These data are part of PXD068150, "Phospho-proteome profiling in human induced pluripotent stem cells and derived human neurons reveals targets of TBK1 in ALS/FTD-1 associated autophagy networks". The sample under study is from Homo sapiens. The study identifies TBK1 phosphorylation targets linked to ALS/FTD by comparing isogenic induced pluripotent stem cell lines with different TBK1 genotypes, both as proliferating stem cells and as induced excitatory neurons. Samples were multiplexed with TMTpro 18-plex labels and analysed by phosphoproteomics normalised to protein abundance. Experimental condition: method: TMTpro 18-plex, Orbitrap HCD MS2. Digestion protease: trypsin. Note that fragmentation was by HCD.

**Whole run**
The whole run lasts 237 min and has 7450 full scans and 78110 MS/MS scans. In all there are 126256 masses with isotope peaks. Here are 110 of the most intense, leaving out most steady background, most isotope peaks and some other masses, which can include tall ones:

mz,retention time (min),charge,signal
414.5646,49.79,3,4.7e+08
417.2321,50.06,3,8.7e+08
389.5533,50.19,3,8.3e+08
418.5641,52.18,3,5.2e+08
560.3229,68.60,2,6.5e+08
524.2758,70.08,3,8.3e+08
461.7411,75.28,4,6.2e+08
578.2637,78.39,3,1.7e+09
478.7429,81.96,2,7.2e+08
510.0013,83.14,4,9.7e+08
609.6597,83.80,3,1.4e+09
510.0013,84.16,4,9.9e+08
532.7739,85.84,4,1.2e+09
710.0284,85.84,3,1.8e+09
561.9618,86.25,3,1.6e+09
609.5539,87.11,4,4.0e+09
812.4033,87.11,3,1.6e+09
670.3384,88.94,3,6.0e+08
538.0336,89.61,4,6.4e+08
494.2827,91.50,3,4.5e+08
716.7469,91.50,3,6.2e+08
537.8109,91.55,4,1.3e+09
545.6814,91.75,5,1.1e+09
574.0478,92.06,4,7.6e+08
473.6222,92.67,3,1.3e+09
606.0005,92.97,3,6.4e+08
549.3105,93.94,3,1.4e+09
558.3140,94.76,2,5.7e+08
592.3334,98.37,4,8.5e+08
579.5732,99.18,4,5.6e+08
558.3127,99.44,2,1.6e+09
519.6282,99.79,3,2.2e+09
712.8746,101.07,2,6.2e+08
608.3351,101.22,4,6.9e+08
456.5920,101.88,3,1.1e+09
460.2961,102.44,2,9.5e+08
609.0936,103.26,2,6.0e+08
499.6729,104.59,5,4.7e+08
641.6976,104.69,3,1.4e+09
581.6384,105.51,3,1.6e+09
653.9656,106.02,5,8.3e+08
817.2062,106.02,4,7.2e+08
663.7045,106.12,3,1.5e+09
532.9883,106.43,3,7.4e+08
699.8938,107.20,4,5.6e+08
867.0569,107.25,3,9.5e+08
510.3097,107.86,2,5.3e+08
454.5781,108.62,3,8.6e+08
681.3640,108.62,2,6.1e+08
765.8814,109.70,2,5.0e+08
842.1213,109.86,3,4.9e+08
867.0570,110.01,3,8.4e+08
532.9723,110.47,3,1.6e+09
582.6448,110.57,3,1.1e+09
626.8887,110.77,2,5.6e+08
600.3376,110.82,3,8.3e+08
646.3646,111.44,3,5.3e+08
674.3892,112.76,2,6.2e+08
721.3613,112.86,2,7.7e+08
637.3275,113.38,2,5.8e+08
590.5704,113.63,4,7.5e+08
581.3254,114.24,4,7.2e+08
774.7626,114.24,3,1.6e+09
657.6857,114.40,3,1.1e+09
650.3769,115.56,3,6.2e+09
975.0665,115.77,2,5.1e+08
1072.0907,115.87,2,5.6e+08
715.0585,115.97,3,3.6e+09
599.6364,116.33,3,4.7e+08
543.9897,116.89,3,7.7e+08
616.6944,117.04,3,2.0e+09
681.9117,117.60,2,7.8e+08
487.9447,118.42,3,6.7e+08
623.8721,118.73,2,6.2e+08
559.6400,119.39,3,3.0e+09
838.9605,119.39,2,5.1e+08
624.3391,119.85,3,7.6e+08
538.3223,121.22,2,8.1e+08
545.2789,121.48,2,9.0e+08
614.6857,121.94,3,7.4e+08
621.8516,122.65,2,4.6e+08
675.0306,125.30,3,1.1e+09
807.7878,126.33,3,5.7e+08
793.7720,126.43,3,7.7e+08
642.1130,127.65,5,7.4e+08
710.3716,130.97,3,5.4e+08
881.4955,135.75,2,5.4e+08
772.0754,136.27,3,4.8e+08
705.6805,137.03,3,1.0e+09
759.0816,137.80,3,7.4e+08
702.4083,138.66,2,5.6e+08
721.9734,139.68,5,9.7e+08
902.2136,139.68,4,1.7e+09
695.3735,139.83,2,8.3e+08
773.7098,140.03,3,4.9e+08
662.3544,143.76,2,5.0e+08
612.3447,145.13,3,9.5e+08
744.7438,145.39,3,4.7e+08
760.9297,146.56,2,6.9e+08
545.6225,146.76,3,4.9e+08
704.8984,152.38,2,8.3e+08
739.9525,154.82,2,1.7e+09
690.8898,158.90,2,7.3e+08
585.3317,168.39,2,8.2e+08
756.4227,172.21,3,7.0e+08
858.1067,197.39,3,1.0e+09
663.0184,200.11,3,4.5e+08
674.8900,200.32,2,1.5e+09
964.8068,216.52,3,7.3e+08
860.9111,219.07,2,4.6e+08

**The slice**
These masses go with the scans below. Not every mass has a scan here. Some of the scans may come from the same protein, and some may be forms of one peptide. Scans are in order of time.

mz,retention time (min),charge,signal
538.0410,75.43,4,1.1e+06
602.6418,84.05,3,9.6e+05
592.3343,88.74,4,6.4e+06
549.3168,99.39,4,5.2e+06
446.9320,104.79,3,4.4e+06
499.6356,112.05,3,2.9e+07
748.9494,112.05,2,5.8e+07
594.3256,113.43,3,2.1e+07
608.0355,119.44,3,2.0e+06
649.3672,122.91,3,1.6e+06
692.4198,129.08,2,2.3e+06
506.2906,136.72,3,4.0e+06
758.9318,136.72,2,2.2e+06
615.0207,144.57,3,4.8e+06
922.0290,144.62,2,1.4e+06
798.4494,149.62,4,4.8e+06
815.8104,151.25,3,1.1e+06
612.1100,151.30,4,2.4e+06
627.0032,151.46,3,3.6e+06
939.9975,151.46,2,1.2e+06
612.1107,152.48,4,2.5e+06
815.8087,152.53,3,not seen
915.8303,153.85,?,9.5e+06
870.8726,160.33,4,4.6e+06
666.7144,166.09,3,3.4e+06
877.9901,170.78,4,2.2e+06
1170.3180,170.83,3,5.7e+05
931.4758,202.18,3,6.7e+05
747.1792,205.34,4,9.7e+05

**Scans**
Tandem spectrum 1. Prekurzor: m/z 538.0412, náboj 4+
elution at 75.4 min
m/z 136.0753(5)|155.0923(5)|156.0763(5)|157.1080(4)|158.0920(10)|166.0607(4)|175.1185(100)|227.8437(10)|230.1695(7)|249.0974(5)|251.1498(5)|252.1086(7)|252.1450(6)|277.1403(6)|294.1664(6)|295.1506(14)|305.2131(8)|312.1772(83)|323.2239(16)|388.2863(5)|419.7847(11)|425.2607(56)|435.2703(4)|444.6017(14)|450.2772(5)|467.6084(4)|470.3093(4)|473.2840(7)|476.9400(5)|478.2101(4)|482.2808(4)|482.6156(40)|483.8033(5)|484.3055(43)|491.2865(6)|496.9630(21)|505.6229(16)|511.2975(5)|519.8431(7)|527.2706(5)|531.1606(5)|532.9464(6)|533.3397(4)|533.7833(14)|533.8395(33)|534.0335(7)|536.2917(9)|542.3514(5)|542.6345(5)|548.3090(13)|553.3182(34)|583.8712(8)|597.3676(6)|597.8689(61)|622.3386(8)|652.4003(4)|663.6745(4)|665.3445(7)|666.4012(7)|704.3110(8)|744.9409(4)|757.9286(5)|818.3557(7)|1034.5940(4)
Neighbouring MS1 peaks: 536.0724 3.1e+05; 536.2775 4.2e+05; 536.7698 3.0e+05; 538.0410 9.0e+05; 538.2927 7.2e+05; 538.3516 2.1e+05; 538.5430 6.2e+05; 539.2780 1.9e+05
Interpreted peaks: 157.1080: y1-H2O; 158.0920: y1-NH3; 175.1185: y1; 251.1498: LH internal; 252.1086: HN internal; 294.1664: y2-H2O; 295.1506: y2-NH3; 305.2131: whole tag; 312.1772: y2; 419.7847: b2 2+; 425.2607: y3; 444.6017: b6 3+; 478.2101: y7 2+; 482.6156: b7 3+; 484.3055: b3 2+; 531.1606: QHNC[Trioxidation] internal; 532.9464: b8 3+; 533.7833: parent-NH3 4+; 533.8395: b4 2+; 534.0335: parent-NH3 4+ 13C; 536.2917: y4-NH3; 553.3182: y4; 597.8689: b5 2+; 666.4012: b6 2+; 704.3110: y5; 818.3557: y6
First choice: [TMTpro]-TK[TMTpro]EVQHNC[Trioxidation]QLHR [high]
Protein: PTB domain-containing engulfment adapter protein 1 (GULP1, Q9UBP9)

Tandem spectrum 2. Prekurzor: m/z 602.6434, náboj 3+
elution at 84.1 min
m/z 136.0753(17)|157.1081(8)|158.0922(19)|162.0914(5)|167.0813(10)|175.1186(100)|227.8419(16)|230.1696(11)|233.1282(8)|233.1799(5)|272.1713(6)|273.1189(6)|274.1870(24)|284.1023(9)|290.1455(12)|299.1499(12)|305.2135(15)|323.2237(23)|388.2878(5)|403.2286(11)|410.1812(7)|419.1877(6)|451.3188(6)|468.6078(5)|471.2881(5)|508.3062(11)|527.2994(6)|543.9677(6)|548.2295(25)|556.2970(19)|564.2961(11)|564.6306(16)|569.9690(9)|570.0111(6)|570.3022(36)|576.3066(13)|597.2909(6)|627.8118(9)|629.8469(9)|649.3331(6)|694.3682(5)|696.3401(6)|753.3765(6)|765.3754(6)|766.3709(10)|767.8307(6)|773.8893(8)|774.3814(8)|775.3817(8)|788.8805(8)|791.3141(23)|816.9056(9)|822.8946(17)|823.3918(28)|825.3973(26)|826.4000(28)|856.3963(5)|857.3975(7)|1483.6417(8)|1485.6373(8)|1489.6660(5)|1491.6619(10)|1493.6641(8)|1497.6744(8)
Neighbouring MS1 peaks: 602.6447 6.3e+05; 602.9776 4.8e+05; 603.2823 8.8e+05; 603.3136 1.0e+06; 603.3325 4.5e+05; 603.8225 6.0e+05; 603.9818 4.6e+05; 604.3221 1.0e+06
Interpreted peaks: 136.0753: imm Y; 157.1081: y1-H2O; 158.0922: y1-NH3; 175.1186: y1; 273.1189: y2-NH3; 290.1455: y2; 305.2135: whole tag; 419.1877: y3; 508.3062: b3 2+; 548.2295: y4; 629.8469: b5 2+; 694.3682: b6 2+; 791.3141: y6
First choice: [TMTpro]-YK[TMTpro]DQDEEDR [very high]
Protein: Ribosome quality control complex subunit NEMF (NEMF, O60524)

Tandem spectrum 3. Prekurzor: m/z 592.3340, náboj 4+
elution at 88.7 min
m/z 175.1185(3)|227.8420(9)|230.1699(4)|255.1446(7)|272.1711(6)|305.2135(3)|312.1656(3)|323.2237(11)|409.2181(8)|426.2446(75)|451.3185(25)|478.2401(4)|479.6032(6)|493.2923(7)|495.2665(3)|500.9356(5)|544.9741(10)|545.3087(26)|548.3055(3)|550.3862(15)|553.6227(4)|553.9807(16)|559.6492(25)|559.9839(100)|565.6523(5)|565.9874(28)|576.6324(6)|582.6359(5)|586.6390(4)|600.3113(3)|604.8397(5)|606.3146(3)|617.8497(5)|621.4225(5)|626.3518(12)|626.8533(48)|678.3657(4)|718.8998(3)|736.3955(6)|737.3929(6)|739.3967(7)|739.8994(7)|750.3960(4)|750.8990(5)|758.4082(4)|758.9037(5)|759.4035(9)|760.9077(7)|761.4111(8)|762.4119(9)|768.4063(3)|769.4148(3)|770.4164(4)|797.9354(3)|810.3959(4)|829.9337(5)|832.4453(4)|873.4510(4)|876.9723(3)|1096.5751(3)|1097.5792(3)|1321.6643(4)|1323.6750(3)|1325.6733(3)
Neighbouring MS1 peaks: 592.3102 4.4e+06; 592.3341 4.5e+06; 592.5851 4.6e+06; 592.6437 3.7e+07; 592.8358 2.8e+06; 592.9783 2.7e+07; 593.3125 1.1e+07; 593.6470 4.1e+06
Interpreted peaks: 305.2135: whole tag; 451.3185: y1; 500.9356: b7 3+; 550.3862: y2; 553.6227: b9 3+; 582.6359: b10 3+; 621.4225: y3; 750.8990: b7 2+; 829.9337: b9 2+; 873.4510: b10 2+
First choice: [TMTpro]-RK[TMTpro]M[Oxidation]DETDASSAVK[TMTpro] [high]
Protein: TAR DNA-binding protein 43 (TARDBP, Q13148)

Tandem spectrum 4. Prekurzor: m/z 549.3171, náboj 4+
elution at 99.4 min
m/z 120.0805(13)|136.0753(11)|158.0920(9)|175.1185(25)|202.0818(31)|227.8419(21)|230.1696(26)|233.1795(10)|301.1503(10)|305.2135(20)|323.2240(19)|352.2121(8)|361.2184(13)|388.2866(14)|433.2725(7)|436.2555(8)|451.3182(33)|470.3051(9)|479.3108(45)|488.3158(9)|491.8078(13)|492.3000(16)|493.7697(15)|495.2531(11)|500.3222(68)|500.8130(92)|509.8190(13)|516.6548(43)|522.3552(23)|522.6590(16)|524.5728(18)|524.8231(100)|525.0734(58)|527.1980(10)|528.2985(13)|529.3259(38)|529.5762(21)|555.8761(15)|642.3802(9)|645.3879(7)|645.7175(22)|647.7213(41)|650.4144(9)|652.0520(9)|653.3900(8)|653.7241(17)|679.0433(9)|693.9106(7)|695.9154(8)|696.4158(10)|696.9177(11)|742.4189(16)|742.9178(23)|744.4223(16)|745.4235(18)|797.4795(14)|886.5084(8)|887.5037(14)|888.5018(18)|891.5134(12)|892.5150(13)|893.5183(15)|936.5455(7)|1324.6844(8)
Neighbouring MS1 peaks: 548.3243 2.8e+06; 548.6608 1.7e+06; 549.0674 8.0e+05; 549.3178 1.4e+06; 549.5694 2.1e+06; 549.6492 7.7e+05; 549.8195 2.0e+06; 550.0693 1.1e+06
Interpreted peaks: 305.2135: whole tag; 352.2121: b4 2+; 436.2555: b6-H3PO4 2+; 451.3182: y1; 493.7697: b7-H3PO4 2+; 524.8231: parent-H3PO4 4+; 525.0734: parent-H3PO4 4+ 13C; 555.8761: y4 2+; 888.5018: y9 2+
First choice: [TMTpro]-GGQRVS[Phospho]DNIK[TMTpro]K[TMTpro] [very high]
Protein: Ribosome quality control complex subunit NEMF (NEMF, O60524)

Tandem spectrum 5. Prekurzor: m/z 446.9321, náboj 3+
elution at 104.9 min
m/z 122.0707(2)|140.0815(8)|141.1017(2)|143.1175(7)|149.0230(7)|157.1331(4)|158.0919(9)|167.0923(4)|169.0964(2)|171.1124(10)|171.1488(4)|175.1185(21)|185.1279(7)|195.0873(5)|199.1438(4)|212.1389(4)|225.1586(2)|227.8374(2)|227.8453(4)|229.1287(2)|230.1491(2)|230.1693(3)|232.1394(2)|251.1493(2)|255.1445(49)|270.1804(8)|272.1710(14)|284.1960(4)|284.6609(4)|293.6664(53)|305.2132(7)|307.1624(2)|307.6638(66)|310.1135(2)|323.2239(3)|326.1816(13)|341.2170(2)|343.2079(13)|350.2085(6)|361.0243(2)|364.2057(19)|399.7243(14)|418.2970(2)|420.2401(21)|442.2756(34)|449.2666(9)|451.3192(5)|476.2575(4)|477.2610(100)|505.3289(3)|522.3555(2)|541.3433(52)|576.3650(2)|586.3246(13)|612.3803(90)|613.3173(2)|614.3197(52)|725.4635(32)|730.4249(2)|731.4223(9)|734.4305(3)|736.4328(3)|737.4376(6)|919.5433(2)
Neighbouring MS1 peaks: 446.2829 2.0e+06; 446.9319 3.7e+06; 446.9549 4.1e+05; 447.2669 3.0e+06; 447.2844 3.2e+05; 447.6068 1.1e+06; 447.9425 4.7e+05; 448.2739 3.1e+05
Interpreted peaks: no ion series assigned
First choice: no reliable match

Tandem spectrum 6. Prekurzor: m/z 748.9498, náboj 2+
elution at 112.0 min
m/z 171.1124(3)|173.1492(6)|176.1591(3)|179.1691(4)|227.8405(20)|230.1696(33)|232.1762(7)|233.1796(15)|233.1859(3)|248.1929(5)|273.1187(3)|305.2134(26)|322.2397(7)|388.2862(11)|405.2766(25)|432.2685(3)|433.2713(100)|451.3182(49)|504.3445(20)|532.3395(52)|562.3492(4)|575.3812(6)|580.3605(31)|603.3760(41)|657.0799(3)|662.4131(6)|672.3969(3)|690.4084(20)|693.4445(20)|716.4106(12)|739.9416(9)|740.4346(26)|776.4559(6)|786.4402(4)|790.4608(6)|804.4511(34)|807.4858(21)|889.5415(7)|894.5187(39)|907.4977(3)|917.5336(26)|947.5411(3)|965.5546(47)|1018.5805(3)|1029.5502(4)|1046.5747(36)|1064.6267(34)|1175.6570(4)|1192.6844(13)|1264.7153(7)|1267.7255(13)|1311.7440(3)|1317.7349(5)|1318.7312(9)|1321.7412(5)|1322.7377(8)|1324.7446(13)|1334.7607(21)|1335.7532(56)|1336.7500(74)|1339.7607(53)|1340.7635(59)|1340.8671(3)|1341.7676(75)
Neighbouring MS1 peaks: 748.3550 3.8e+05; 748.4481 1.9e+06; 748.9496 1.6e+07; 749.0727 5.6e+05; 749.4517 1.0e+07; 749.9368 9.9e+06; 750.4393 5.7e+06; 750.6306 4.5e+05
Interpreted peaks: 171.1124: VA internal; 273.1187: ASN internal; 305.2134: whole tag; 405.2766: a1; 433.2713: b1; 451.3182: y1; 504.3445: a2; 532.3395: b2; 562.3492: y2-H2O; 575.3812: a3; 580.3605: y2; 603.3760: b3; 662.4131: a4; 672.3969: b4-H2O; 690.4084: b4; 693.4445: y3; 739.9416: parent-H2O 2+; 740.4346: parent-NH3 2+; 776.4559: a5; 786.4402: b5-H2O; 790.4608: y4-NH3; 804.4511: b5; 807.4858: y4; 889.5415: a6; 894.5187: y5; 917.5336: b6; 947.5411: y6-H2O; 965.5546: y6; 1018.5805: a7; 1029.5502: b7-NH3; 1046.5747: b7; 1064.6267: y7
First choice: [TMTpro]-QVASNLEK[TMTpro] [very high]
Protein: Myosin-10 (MYH10, P35580)

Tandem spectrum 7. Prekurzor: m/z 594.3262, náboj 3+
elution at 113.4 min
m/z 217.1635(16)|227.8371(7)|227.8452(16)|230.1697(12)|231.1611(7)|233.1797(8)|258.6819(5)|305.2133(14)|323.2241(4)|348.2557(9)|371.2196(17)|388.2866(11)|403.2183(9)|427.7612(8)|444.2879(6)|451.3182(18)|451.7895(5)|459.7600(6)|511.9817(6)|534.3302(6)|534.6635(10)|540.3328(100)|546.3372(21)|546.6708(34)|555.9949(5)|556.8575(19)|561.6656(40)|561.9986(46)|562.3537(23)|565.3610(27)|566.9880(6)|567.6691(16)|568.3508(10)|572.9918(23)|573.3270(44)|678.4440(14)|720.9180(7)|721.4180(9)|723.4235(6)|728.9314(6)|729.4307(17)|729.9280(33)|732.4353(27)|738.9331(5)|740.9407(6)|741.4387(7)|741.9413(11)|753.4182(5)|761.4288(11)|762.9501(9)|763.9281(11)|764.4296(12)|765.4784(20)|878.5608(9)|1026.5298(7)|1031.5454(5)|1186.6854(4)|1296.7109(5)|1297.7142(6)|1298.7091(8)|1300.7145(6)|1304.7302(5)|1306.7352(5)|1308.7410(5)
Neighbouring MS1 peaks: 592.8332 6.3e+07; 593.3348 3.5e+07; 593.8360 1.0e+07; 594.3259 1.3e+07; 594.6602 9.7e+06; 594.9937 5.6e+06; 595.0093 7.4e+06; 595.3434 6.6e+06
Interpreted peaks: 231.1611: b1 2+; 305.2133: whole tag; 403.2183: b4-H3PO4 2+; 451.3182: y1; 459.7600: b5-H3PO4 2+; 561.6656: parent-H3PO4 3+; 561.9986: parent-H3PO4 3+ 13C; 565.3610: y2; 572.9918: parent-CH4SO 3+; 573.3270: parent-CH4SO 3+ 13C; 678.4440: y3; 765.4784: y4; 878.5608: y5
First choice: [TMTpro]-RM[Oxidation]QS[Phospho]LSLNK[TMTpro] [very high]
Protein: 28 kDa heat- and acid-stable phosphoprotein (PDAP1, Q13442)

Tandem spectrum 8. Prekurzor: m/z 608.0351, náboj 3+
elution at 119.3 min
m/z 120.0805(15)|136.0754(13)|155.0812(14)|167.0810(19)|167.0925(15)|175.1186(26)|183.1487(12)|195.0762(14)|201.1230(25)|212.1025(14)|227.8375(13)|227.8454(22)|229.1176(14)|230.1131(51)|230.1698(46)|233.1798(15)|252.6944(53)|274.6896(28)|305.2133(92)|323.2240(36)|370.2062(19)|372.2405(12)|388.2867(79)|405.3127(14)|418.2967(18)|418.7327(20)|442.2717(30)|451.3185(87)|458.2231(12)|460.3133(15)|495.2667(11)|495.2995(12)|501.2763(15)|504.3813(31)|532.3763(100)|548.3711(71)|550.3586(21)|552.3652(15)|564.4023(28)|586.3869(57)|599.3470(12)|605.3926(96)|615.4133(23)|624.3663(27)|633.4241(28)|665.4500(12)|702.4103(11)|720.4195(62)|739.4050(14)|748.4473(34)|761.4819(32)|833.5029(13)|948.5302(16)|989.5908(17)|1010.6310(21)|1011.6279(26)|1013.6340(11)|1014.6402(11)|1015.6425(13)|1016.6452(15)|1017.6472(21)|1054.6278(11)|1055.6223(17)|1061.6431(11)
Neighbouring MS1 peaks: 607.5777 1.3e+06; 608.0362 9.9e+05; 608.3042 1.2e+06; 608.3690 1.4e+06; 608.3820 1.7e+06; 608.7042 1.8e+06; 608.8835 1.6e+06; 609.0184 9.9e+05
Interpreted peaks: 274.6896: y2 2+; 305.2133: whole tag; 372.2405: b4-H2O 2+; 405.3127: a1; 451.3185: y1; 458.2231: TQLD internal; 495.2995: b6 2+; 504.3813: a2; 532.3763: b2; 548.3711: y2; 605.3926: y3; 615.4133: b3-H2O; 633.4241: b3; 702.4103: y4-H2O; 720.4195: y4; 761.4819: b4; 833.5029: y5; 948.5302: y6; 989.5908: b6
First choice: K[TMTpro]VTQLDLDGPK[TMTpro] [very high]
Protein: 28 kDa heat- and acid-stable phosphoprotein (PDAP1, Q13442)

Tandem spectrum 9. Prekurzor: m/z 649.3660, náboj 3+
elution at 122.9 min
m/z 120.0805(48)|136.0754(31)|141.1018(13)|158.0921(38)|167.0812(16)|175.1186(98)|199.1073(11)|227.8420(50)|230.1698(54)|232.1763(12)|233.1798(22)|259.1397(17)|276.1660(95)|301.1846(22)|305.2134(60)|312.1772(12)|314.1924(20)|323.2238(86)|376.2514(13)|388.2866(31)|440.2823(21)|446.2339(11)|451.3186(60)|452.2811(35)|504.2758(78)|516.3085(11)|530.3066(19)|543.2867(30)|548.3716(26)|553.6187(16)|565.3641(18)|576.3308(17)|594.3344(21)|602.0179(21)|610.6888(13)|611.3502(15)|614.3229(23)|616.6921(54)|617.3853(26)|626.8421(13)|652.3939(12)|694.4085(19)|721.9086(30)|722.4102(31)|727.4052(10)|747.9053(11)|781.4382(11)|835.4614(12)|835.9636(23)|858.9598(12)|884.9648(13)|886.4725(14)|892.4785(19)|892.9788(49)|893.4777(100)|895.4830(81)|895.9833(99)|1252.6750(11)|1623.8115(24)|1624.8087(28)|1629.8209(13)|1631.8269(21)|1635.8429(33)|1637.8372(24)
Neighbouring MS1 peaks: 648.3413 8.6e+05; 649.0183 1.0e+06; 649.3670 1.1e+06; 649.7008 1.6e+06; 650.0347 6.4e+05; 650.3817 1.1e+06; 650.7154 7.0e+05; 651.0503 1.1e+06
Interpreted peaks: 120.0805: imm F; 158.0921: y1-NH3; 175.1186: y1; 259.1397: y2-NH3; 276.1660: y2; 305.2134: whole tag; 452.2811: b1; 504.2758: y4; 565.3641: b2; 626.8421: y9 2+; 694.4085: b3; 721.9086: b8 2+; 722.4102: b8 2+ 13C; 747.9053: y11 2+; 781.4382: b4; 835.9636: b10 2+; 895.4830: b6; 1252.6750: y9
First choice: [TMTpro]-FLESGGK[TMTpro]DVETR [very high]
Protein: PTB domain-containing engulfment adapter protein 1 (GULP1, Q9UBP9)

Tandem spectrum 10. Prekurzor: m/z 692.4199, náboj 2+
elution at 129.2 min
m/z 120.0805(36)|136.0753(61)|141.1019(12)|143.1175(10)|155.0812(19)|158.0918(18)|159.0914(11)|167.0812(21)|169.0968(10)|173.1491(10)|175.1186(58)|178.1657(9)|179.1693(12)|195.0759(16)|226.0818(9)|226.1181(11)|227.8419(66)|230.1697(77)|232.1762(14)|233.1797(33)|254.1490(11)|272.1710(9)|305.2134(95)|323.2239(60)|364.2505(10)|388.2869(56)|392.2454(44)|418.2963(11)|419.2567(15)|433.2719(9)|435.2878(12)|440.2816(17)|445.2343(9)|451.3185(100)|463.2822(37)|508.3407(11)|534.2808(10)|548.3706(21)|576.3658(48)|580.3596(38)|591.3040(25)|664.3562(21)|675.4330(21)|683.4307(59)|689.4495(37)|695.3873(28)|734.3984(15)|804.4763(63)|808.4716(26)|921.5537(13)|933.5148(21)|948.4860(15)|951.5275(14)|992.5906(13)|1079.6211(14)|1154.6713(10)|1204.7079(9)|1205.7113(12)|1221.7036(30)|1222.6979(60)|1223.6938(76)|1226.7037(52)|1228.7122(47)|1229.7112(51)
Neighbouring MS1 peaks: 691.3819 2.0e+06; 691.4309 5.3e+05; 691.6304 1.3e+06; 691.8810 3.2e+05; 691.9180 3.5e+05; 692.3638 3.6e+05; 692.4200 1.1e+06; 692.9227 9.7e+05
Interpreted peaks: 305.2134: whole tag; 364.2505: a1; 392.2454: b1; 435.2878: a2; 451.3185: y1; 463.2822: b2; 548.3706: a3; 576.3658: b3; 580.3596: y2; 689.4495: b4; 695.3873: y3; 804.4763: b5; 808.4716: y4; 921.5537: y5; 933.5148: b6; 992.5906: y6
First choice: [TMTpro]-SALLDEK[TMTpro] [very high]
Protein: Myosin-10 (MYH10, P35580) (or a close relative)

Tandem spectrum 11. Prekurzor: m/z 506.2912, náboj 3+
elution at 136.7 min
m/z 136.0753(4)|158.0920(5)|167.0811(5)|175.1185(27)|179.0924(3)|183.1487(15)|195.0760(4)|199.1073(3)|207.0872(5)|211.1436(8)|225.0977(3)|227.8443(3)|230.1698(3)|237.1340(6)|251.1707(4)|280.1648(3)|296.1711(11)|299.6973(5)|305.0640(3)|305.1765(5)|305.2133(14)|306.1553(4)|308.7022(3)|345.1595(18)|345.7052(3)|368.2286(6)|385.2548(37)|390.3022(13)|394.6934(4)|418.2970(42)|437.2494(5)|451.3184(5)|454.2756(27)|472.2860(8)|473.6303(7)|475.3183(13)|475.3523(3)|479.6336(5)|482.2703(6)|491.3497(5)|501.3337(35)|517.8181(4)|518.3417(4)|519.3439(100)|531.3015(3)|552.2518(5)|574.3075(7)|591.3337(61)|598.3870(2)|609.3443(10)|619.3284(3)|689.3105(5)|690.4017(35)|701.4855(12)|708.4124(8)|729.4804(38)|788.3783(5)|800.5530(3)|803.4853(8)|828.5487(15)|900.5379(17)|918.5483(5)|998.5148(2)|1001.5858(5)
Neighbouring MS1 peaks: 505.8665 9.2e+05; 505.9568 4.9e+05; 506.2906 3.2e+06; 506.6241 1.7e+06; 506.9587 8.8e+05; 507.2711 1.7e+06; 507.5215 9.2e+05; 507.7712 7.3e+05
Interpreted peaks: 158.0920: y1-NH3; 175.1185: y1; 183.1487: PI-CO internal; 199.1073: TP internal; 211.1436: PI internal; 237.1340: VH internal; 296.1711: y5-H3PO4 2+; 305.0640: HS[Phospho] internal; 305.2133: whole tag; 345.1595: y5 2+; 345.7052: y6-H3PO4 2+; 368.2286: y3-NH3; 385.2548: y3; 390.3022: a1; 394.6934: y6 2+; 418.2970: b1; 454.2756: y4-H3PO4; 473.6303: parent-H3PO4 3+; 491.3497: a2; 501.3337: b2-H2O; 517.8181: b7-H3PO4 2+; 519.3439: b2; 552.2518: y4; 591.3337: y5-H3PO4; 598.3870: b3-H2O; 689.3105: y5; 690.4017: y6-H3PO4; 701.4855: a4; 729.4804: b4; 788.3783: y6; 800.5530: a5; 803.4853: y7-H3PO4; 828.5487: b5; 900.5379: y8-H3PO4; 998.5148: y8; 1001.5858: y9-H3PO4
First choice: [TMTpro]-LTPIVHS[Phospho]PLR [very high]
Protein: Apoptosis-stimulating of p53 protein 1 (PPP1R13B, Q96KQ4)

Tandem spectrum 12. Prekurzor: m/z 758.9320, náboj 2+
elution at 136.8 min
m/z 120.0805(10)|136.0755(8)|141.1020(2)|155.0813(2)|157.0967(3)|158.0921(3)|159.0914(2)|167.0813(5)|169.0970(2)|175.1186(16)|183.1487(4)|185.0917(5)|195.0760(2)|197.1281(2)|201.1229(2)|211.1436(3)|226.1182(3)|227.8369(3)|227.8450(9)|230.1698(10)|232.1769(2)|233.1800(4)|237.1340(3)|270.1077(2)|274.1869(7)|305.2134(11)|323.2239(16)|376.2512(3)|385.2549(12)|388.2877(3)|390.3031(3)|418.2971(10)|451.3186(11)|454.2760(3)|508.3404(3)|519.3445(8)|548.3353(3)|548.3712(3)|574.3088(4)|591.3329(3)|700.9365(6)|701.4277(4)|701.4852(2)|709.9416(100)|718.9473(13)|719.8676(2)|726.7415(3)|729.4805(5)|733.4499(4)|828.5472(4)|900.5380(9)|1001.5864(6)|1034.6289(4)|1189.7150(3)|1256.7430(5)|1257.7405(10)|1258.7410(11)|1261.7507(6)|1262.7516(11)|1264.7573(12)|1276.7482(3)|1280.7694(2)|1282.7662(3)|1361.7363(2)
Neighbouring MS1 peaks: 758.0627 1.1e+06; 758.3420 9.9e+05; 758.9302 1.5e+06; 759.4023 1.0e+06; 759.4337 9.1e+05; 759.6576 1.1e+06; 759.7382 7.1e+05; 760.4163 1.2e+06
The same neutral mass as scan 11, at another charge and at about the same time. The peaks in common include scan 11's b1, b2, b4, b5, y1 and y3.
Interpreted peaks: 158.0921: y1-NH3; 175.1186: y1; 183.1487: PI-CO internal; 211.1436: PI internal; 237.1340: VH internal; 305.2134: whole tag; 385.2549: y3; 390.3031: a1; 418.2971: b1; 454.2760: y4-H3PO4; 519.3445: b2; 591.3329: y5-H3PO4; 701.4852: a4; 709.9416: parent-H3PO4 2+; 729.4805: b4; 828.5472: b5; 900.5380: y8-H3PO4; 1001.5864: y9-H3PO4; 1034.6289: b7-H3PO4
First choice: [TMTpro]-LTPIVHS[Phospho]PLR [very high]
Protein: Apoptosis-stimulating of p53 protein 1 (PPP1R13B, Q96KQ4)

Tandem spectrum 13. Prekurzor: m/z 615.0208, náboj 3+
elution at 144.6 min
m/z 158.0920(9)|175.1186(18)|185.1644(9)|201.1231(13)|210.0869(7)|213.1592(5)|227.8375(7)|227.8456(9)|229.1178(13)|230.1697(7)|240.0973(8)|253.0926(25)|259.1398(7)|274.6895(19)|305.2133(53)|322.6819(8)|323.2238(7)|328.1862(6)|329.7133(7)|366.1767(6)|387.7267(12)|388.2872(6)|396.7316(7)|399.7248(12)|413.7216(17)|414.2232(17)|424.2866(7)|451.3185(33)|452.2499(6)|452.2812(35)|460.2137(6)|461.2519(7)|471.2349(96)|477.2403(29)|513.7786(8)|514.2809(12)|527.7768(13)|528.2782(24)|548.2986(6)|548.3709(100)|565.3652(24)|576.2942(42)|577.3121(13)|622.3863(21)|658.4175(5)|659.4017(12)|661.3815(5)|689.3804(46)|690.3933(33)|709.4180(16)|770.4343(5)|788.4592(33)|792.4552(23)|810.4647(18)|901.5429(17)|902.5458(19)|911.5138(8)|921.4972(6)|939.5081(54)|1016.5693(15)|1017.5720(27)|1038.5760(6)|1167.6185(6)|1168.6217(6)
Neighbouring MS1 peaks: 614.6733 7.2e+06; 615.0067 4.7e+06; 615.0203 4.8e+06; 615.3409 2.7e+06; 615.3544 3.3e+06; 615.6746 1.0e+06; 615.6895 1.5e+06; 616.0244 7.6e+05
Interpreted peaks: 274.6895: y2 2+; 305.2133: whole tag; 424.2866: a1; 451.3185: y1; 452.2812: b1; 548.3709: y2; 565.3652: b2; 622.3863: b3; 658.4175: y3-H2O; 659.4017: y3-NH3; 709.4180: b4; 792.4552: b5-H2O; 810.4647: b5; 911.5138: a6; 921.4972: b6-H2O; 939.5081: b6; 1038.5760: b7; 1167.6185: b8; 1168.6217: b8 13C
First choice: [TMTpro]-FLGSTEVEQPK[TMTpro] [very high]
Protein: PTB domain-containing engulfment adapter protein 1 (GULP1, Q9UBP9)

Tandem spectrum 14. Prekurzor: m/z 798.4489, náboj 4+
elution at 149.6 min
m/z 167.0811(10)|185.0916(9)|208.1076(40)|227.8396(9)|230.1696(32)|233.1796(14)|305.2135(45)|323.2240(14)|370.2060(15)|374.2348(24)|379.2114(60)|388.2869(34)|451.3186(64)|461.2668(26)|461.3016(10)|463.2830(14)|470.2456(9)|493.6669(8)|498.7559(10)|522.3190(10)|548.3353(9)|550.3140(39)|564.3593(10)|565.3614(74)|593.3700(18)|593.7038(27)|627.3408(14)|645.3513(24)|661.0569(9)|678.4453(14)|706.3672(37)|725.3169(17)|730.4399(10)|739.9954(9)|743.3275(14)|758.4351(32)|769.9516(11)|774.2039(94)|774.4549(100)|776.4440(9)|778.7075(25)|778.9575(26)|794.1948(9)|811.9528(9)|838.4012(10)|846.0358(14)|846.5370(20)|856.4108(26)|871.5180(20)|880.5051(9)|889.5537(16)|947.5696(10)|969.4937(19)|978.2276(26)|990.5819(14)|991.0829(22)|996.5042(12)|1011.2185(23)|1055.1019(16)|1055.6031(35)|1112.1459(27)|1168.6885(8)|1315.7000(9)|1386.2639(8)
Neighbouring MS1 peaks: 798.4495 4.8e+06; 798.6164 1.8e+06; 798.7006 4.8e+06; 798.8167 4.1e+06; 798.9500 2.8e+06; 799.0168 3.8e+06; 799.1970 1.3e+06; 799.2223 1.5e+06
Interpreted peaks: 305.2135: whole tag; 451.3186: y1; 461.2668: b2-H3PO4; 493.6669: y4 3+; 564.3593: y6 3+; 593.3700: y7 3+; 593.7038: y7 3+ 13C; 645.3513: b4-H3PO4; 725.3169: b4-H2O; 739.9954: y4 2+; 743.3275: b4; 758.4351: b5-H3PO4; 794.1948: parent-NH3 4+; 838.4012: b5-H2O; 846.0358: y6 2+; 846.5370: y6 2+ 13C; 856.4108: b5; 871.5180: b6-H3PO4; 889.5537: y7 2+; 969.4937: b6; 990.5819: y9 2+; 991.0829: y9 2+ 13C; 1055.1019: y10 2+; 1055.6031: y10 2+ 13C; 1315.7000: b10-H3PO4
First choice: [TMTpro]-SS[Phospho]PSLLIESDSPDK[TMTpro]YK[TMTpro]K[TMTpro] [moderate]; else [TMTpro]-S[Phospho]SPSLLIESDSPDK[TMTpro]YK[TMTpro]K[TMTpro] [very low]
Too few site-determining ions to place the modification firmly.
Protein: FYVE, RhoGEF and PH domain-containing protein 5 (FGD5, Q6ZNL6)

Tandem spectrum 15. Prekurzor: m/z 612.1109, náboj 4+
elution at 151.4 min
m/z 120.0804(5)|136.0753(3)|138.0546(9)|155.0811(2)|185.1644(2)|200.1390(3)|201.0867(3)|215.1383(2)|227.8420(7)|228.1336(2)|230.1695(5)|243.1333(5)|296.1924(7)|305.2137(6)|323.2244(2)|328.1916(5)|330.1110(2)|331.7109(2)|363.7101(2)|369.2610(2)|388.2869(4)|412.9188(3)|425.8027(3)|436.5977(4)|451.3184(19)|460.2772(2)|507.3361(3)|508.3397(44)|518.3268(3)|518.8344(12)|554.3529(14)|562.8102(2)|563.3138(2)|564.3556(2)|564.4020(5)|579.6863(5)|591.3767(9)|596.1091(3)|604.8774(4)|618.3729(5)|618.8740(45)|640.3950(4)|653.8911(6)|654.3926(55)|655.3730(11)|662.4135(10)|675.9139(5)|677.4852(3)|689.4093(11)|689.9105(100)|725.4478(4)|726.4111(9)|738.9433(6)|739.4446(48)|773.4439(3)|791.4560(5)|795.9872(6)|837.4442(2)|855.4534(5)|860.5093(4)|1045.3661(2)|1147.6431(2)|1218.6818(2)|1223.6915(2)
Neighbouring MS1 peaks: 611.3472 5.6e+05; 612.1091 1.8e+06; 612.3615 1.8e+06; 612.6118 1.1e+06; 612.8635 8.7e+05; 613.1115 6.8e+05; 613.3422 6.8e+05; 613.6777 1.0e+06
Interpreted peaks: 201.0867: EA internal; 215.1383: IE-CO internal; 243.1333: IE internal; 296.1924: y3-CH4SO 2+; 305.2137: whole tag; 328.1916: y3 2+; 331.7109: y4-CH4SO 2+; 363.7101: y4 2+; 369.2610: b1 2+; 425.8027: b2 2+; 451.3184: y1; 508.3397: y2; 518.8344: b4 2+; 554.3529: b5 2+; 591.3767: y3-CH4SO; 596.1091: parent-CH4SO 4+; 618.8740: b6 2+; 654.3926: b7 2+; 655.3730: y3; 662.4135: y4-CH4SO; 689.9105: b8 2+; 726.4111: y4; 739.4446: b9 2+; 791.4560: y5-CH4SO; 795.9872: b10 2+; 837.4442: y5-H2O; 855.4534: y5; 860.5093: b11 2+
First choice: [TMTpro]-K[TMTpro]IGEAEAAVIEAM[Oxidation]GK[TMTpro] [very high]
Protein: Flotillin-2 (FLOT2, Q14254)

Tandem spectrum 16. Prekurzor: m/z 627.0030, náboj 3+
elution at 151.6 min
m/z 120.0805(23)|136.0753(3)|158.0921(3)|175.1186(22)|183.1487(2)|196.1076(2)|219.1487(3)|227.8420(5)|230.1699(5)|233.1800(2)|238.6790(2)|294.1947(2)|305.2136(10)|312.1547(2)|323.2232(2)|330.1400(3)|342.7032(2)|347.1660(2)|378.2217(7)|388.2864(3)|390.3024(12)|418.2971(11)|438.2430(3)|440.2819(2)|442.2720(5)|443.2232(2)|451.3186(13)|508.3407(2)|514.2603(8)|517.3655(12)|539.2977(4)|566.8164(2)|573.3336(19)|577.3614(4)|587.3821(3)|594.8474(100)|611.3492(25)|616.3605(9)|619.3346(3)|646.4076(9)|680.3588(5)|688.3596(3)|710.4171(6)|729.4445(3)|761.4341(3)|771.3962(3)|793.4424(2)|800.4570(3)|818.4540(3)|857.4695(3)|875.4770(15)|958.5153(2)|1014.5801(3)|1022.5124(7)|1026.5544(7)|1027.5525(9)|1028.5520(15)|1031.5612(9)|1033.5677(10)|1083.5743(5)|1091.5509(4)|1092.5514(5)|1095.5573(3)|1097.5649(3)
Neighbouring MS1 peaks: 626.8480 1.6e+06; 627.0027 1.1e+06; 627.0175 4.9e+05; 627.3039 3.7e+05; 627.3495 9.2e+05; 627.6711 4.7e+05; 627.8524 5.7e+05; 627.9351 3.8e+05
Interpreted peaks: 120.0805: imm F; 305.2136: whole tag; 390.3024: a1; 418.2971: b1; 451.3186: y1; 517.3655: b2; 611.3492: y2; 646.4076: b3; 710.4171: y3; 761.4341: b4; 818.4540: b5; 857.4695: b6-H2O; 875.4770: b6; 958.5153: b7-CH4SO; 1022.5124: b7
First choice: [TMTpro]-LVEN[Deamidated]GGM[Oxidation]FVC[Carbamidomethyl]K[TMTpro] [very high]
Protein: Transcription elongation factor SPT5 (SUPT5H, O00267)

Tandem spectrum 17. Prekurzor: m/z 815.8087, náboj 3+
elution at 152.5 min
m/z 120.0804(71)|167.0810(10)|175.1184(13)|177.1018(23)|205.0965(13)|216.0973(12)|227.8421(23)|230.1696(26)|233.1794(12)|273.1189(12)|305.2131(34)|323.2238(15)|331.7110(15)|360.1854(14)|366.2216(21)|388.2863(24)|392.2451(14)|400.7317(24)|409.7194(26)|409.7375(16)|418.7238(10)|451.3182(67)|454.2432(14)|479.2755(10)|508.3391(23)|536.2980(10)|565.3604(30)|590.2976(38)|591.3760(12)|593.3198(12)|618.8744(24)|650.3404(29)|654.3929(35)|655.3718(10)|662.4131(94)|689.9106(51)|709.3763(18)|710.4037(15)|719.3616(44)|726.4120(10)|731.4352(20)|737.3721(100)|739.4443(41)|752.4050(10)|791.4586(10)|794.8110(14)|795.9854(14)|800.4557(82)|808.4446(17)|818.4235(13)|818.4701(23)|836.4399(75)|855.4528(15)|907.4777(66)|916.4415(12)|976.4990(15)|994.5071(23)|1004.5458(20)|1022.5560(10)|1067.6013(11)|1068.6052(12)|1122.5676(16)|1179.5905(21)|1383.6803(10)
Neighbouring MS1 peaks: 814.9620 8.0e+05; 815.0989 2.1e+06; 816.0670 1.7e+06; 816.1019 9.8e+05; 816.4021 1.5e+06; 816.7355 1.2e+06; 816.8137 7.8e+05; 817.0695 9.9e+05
The same neutral mass as scan 15, in a different charge state. Recurring here: that scan's b8 2+, b9 2+, b10 2+, y1, y2, y3, y4 and y5.
Interpreted peaks: 305.2131: whole tag; 451.3182: y1; 508.3391: y2; 591.3760: y3-CH4SO; 618.8744: b6 2+; 654.3929: b7 2+; 655.3718: y3; 662.4131: y4-CH4SO; 689.9106: b8 2+; 726.4120: y4; 739.4443: b9 2+; 791.4586: y5-CH4SO; 795.9854: b10 2+; 855.4528: y5; 1067.6013: y7; 1068.6052: y7 13C
First choice: [TMTpro]-K[TMTpro]IGEAEAAVIEAM[Oxidation]GK[TMTpro] [very high]
Protein: Flotillin-2 (FLOT2, Q14254)

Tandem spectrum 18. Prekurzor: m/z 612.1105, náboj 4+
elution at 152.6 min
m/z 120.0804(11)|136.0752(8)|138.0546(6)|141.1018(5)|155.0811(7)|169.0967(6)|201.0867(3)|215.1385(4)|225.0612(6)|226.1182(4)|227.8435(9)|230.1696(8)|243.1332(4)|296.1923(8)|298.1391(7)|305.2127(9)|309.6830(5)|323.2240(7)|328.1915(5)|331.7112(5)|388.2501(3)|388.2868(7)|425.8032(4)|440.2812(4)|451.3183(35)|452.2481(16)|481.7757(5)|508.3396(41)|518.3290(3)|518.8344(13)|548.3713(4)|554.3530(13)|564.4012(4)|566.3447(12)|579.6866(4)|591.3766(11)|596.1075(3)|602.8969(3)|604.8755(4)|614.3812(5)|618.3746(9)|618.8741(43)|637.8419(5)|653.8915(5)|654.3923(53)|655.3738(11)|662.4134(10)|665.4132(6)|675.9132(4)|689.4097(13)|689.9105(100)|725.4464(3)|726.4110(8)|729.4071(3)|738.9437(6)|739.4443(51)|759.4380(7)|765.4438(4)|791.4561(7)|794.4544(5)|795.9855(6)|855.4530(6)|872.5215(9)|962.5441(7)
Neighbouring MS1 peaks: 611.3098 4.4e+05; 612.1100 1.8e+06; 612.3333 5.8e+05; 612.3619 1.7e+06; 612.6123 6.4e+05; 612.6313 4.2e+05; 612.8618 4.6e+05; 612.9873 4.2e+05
The same precursor as scan 15. The peaks in common include that scan's b9 2+, b10 2+, y1, y2, y3, y3 2+, y4 and y5.
Interpreted peaks: 201.0867: EA internal; 215.1385: IE-CO internal; 243.1332: IE internal; 296.1923: y3-CH4SO 2+; 305.2127: whole tag; 328.1915: y3 2+; 425.8032: b2 2+; 451.3183: y1; 508.3396: y2; 518.8344: b4 2+; 554.3530: b5 2+; 591.3766: y3-CH4SO; 596.1075: parent-CH4SO 4+; 618.8741: b6 2+; 654.3923: b7 2+; 655.3738: y3; 662.4134: y4-CH4SO; 689.9105: b8 2+; 726.4110: y4; 739.4443: b9 2+; 791.4561: y5-CH4SO; 795.9855: b10 2+; 855.4530: y5
First choice: [TMTpro]-K[TMTpro]IGEAEAAVIEAM[Oxidation]GK[TMTpro] [very high]
Protein: Flotillin-2 (FLOT2, Q14254)
Probably mixed in: [TMTpro]-M[Oxidation]PPLIPAEVDK[TMTpro]/3 at m/z 612.03, with 566.3447: y2; 665.4132: y3; 759.4380: b4; 794.4544: y4; 872.5215: b5; 962.5441: y6

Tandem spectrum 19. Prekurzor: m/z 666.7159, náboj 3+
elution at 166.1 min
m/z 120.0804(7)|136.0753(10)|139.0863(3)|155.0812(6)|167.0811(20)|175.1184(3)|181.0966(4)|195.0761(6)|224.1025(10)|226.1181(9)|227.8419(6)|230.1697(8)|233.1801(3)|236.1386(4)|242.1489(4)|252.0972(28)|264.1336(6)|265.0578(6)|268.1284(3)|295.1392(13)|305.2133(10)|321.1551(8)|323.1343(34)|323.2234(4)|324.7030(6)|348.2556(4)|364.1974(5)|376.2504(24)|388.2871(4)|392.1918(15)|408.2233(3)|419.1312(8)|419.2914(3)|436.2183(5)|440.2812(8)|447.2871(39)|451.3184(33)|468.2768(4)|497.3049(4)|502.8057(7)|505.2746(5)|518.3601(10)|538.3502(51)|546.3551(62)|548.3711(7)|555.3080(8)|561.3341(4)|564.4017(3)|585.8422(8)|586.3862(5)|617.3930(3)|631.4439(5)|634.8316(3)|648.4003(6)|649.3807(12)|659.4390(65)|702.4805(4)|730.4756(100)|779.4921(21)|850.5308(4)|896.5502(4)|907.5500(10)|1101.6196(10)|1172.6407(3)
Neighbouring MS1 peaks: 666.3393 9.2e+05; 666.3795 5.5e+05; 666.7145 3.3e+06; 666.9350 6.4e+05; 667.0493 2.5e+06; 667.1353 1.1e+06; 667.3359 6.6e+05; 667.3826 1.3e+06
Interpreted peaks: 155.0812: PG internal; 226.1181: PGA internal; 242.1489: LQ internal; 265.0578: PS[Phospho] internal; 305.2133: whole tag; 324.7030: y3-H2O 2+; 348.2556: a1; 376.2504: b1; 419.1312: PS[Phospho]PG internal; 419.2914: a2; 447.2871: b2; 451.3184: y1; 502.8057: y7 2+; 518.3601: a3; 538.3502: y2; 546.3551: b3; 585.8422: y9-H3PO4 2+; 631.4439: a4; 634.8316: y9 2+; 648.4003: y3-H2O; 649.3807: y3-NH3; 659.4390: b4; 702.4805: a5; 730.4756: b5; 779.4921: y4; 850.5308: y5; 896.5502: b7-H3PO4; 907.5500: y6
First choice: [TMTpro]-AAVLAPS[Phospho]PGALQSK[TMTpro] [very high]
Protein: Pleckstrin homology domain-containing family H member 1 (PLEKHH1, Q9ULM0)

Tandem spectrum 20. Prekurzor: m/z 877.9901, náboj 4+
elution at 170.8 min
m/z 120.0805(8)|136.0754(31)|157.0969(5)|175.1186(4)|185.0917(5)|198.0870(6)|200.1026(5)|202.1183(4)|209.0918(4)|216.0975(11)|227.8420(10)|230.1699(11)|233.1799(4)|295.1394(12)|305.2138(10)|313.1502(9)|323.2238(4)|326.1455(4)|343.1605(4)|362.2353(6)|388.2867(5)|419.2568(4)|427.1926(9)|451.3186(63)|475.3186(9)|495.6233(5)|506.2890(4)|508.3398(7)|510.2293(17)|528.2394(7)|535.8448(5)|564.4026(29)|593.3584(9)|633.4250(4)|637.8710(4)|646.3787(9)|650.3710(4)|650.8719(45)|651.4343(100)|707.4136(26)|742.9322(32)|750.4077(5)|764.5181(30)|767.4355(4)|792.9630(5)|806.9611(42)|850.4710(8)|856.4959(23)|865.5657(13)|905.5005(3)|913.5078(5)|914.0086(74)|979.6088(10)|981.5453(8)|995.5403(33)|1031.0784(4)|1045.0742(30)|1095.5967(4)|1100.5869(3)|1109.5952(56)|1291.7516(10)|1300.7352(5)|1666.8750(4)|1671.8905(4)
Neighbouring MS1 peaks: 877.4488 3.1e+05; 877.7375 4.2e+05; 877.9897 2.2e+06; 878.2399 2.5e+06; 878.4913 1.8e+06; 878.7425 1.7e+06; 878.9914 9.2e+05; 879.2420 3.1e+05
Interpreted peaks: 136.0754: imm Y; 157.0969: PS-CO internal; 185.0917: PS internal; 198.0870: SQ-H2O internal; 200.1026: AQ internal; 216.0975: SQ internal; 295.1394: PSQ-H2O internal; 305.2138: whole tag; 313.1502: PSQ internal; 343.1605: QVD internal; 362.2353: b1; 427.1926: PSQN internal; 451.3186: y1; 475.3186: b2; 528.2394: PSQNT internal; 535.8448: b4 2+; 564.4026: y2; 593.3584: b5 2+; 633.4250: y3-H2O; 637.8710: y9-NH3 2+; 646.3787: y9 2+; 650.8719: b6 2+; 651.4343: y3; 707.4136: b7 2+; 742.9322: b8 2+; 764.5181: y4; 806.9611: b9 2+; 856.4959: b10 2+; 865.5657: y5; 905.5005: b11-NH3 2+; 914.0086: b11 2+; 979.6088: y6; 995.5403: b12 2+; 1045.0742: b13 2+; 1100.5869: b14-H2O 2+; 1109.5952: b14 2+; 1291.7516: y9; 1300.7352: b6
First choice: [TMTpro]-GIYK[TMTpro]DDIAQVDYVEPSQNTISLK[TMTpro] [very high]
Protein: Transcription elongation factor SPT5 (SUPT5H, O00267)

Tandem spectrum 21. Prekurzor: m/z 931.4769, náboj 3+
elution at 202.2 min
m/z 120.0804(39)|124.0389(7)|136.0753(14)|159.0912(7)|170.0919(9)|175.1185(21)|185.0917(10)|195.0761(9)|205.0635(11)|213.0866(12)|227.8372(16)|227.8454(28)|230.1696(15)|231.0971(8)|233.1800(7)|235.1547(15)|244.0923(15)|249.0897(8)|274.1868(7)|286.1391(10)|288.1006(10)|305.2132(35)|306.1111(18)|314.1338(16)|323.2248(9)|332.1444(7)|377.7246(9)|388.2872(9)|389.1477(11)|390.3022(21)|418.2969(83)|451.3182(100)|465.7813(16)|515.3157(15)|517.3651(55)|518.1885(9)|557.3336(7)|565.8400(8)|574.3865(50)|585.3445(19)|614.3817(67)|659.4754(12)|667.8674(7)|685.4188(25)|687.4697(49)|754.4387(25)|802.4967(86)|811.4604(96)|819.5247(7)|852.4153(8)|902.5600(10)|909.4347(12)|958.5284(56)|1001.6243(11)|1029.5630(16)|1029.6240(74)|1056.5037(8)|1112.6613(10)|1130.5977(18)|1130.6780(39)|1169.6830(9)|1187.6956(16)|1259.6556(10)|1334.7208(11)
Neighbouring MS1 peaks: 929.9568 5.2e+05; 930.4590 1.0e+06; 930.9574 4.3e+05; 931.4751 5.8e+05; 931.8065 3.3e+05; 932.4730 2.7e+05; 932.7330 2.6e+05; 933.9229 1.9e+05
Interpreted peaks: 120.0804: imm F; 136.0753: imm Y; 205.0635: GM[Oxidation] internal; 213.0866: TE-H2O internal; 231.0971: TE internal; 244.0923: DQ internal; 249.0897: M[Oxidation]T internal; 286.1391: GLD internal; 288.1006: TGM[Oxidation]-H2O internal; 305.2132: whole tag; 306.1111: TGM[Oxidation] internal; 314.1338: TET-H2O internal; 332.1444: TET internal; 377.7246: y4-H3PO4 2+; 390.3022: a1; 418.2969: b1; 451.3182: y1; 517.3651: b2; 574.3865: b3; 614.3817: y2; 659.4754: a4; 685.4188: y3; 687.4697: b4; 754.4387: y4-H3PO4; 802.4967: b5; 811.4604: y5-H3PO4; 852.4153: y4; 909.4347: y5; 958.5284: y6-H3PO4; 1001.6243: a7; 1029.5630: y7-H3PO4; 1029.6240: b7; 1056.5037: y6; 1112.6613: b8-H2O; 1130.6780: b8; 1169.6830: b9-H2O; 1187.6956: b9; 1259.6556: y9-H3PO4; 1334.7208: b10
First choice: [TMTpro]-IVGLDQVTGM[Oxidation]TETAFGS[Phospho]AYK[TMTpro] [very high]
Protein: Myosin-10 (MYH10, P35580)

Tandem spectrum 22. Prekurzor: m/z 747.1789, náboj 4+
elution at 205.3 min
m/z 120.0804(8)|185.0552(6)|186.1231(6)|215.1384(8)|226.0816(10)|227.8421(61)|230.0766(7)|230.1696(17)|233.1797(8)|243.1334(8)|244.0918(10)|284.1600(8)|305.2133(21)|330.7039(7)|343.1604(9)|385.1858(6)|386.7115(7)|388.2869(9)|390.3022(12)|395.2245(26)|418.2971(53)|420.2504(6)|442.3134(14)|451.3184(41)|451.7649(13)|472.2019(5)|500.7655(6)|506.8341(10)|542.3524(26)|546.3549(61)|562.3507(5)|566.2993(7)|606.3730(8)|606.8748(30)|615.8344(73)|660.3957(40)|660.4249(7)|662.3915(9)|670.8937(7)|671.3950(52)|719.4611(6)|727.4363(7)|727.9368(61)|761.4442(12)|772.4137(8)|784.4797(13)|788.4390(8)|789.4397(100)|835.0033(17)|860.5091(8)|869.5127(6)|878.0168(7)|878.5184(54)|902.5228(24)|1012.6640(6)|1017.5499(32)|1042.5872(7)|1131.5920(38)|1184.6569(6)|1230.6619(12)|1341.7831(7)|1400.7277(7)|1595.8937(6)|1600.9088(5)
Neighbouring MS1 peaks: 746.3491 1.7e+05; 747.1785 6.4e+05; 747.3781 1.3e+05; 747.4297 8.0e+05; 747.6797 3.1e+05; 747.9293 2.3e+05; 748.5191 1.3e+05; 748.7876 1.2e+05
Interpreted peaks: 215.1384: TL internal; 226.0816: NE-H2O internal; 230.0766: DN internal; 243.1334: EL internal; 244.0918: NE internal; 305.2133: whole tag; 343.1604: LDN internal; 390.3022: a1; 418.2971: b1; 442.3134: y2 2+; 451.3184: y1; 472.2019: NELD internal; 506.8341: y3 2+; 542.3524: y4 2+; 546.3549: b2; 562.3507: EK[TMTpro] internal; 606.8748: y5 2+; 660.3957: b3; 662.3915: y6-H2O 2+; 671.3950: y6 2+; 727.9368: y7 2+; 761.4442: a4; 772.4137: b4-NH3; 784.4797: y8 2+; 789.4397: b4; 835.0033: y9 2+; 869.5127: y10-H2O 2+; 878.5184: y10 2+; 902.5228: b5; 1012.6640: y3; 1017.5499: b6; 1042.5872: y13 2+; 1131.5920: b7; 1230.6619: b8; 1341.7831: y6; 1400.7277: b10-H2O
First choice: [TMTpro]-LQNELDNVSTLLEEAEK[TMTpro]K[TMTpro] [very high]
Protein: Myosin-10 (MYH10, P35580)

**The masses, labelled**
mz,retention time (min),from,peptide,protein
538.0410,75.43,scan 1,[TMTpro]-TK[TMTpro]EVQHNC[Trioxidation]QLHR,GULP1
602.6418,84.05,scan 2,[TMTpro]-YK[TMTpro]DQDEEDR,NEMF
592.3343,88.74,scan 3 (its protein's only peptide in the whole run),[TMTpro]-RK[TMTpro]M[Oxidation]DETDASSAVK[TMTpro],TARDBP (rests on one peptide)
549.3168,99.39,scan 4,[TMTpro]-GGQRVS[Phospho]DNIK[TMTpro]K[TMTpro],NEMF
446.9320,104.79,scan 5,unassigned,-
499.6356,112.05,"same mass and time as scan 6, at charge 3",[TMTpro]-QVASNLEK[TMTpro],MYH10
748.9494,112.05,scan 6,[TMTpro]-QVASNLEK[TMTpro],MYH10
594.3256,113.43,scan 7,[TMTpro]-RM[Oxidation]QS[Phospho]LSLNK[TMTpro],PDAP1
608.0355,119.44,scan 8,K[TMTpro]VTQLDLDGPK[TMTpro],PDAP1
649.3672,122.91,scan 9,[TMTpro]-FLESGGK[TMTpro]DVETR,GULP1
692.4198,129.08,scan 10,[TMTpro]-SALLDEK[TMTpro],MYH10 (or a close relative)
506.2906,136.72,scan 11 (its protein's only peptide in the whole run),[TMTpro]-LTPIVHS[Phospho]PLR,PPP1R13B (rests on one peptide)
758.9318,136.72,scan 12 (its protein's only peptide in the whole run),[TMTpro]-LTPIVHS[Phospho]PLR,PPP1R13B (rests on one peptide)
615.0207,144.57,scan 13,[TMTpro]-FLGSTEVEQPK[TMTpro],GULP1
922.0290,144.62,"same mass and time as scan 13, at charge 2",[TMTpro]-FLGSTEVEQPK[TMTpro],GULP1
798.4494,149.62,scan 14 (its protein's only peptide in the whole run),[TMTpro]-SS[Phospho]PSLLIESDSPDK[TMTpro]YK[TMTpro]K[TMTpro] (site uncertain),FGD5 (rests on one peptide)
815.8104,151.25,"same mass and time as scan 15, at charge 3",[TMTpro]-K[TMTpro]IGEAEAAVIEAM[Oxidation]GK[TMTpro],FLOT2
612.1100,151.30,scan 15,[TMTpro]-K[TMTpro]IGEAEAAVIEAM[Oxidation]GK[TMTpro],FLOT2
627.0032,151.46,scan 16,[TMTpro]-LVEN[Deamidated]GGM[Oxidation]FVC[Carbamidomethyl]K[TMTpro],SUPT5H
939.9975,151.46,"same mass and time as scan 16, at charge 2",[TMTpro]-LVEN[Deamidated]GGM[Oxidation]FVC[Carbamidomethyl]K[TMTpro],SUPT5H
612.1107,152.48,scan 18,[TMTpro]-K[TMTpro]IGEAEAAVIEAM[Oxidation]GK[TMTpro],FLOT2
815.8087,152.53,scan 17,[TMTpro]-K[TMTpro]IGEAEAAVIEAM[Oxidation]GK[TMTpro],FLOT2
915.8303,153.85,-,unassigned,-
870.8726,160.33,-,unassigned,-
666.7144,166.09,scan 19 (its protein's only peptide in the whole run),[TMTpro]-AAVLAPS[Phospho]PGALQSK[TMTpro],PLEKHH1 (rests on one peptide)
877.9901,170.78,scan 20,[TMTpro]-GIYK[TMTpro]DDIAQVDYVEPSQNTISLK[TMTpro],SUPT5H
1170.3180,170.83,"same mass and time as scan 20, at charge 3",[TMTpro]-GIYK[TMTpro]DDIAQVDYVEPSQNTISLK[TMTpro],SUPT5H
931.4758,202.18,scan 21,[TMTpro]-IVGLDQVTGM[Oxidation]TETAFGS[Phospho]AYK[TMTpro],MYH10
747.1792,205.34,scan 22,[TMTpro]-LQNELDNVSTLLEEAEK[TMTpro]K[TMTpro],MYH10

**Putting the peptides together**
- Scans 1, 9 and 13: 3 peptides of PTB domain-containing engulfment adapter protein 1 (GULP1, Q9UBP9). These scans cover residues 31-41, 86-97 and 152-163 of its 304 residues.
- Scans 2 and 4: 2 peptides of Ribosome quality control complex subunit NEMF (NEMF, O60524). These scans cover residues 883-891 and 931-941 of its 1076 residues.
- Scans 6, 10, 21 and 22: 4 peptides of Myosin-10 (MYH10, P35580). These scans cover residues 625-644, 1285-1302, 1441-1448 and 1725-1731 of its 1976 residues. 1 of the peptides could also come from a close relative.
- Scans 7 and 8: 2 peptides of 28 kDa heat- and acid-stable phosphoprotein (PDAP1, Q13442). These scans cover residues 95-105 and 173-181 of its 181 residues.
- Scans 16 and 20: 2 peptides of Transcription elongation factor SPT5 (SUPT5H, O00267). These scans cover residues 284-306 and 629-639 of its 1087 residues.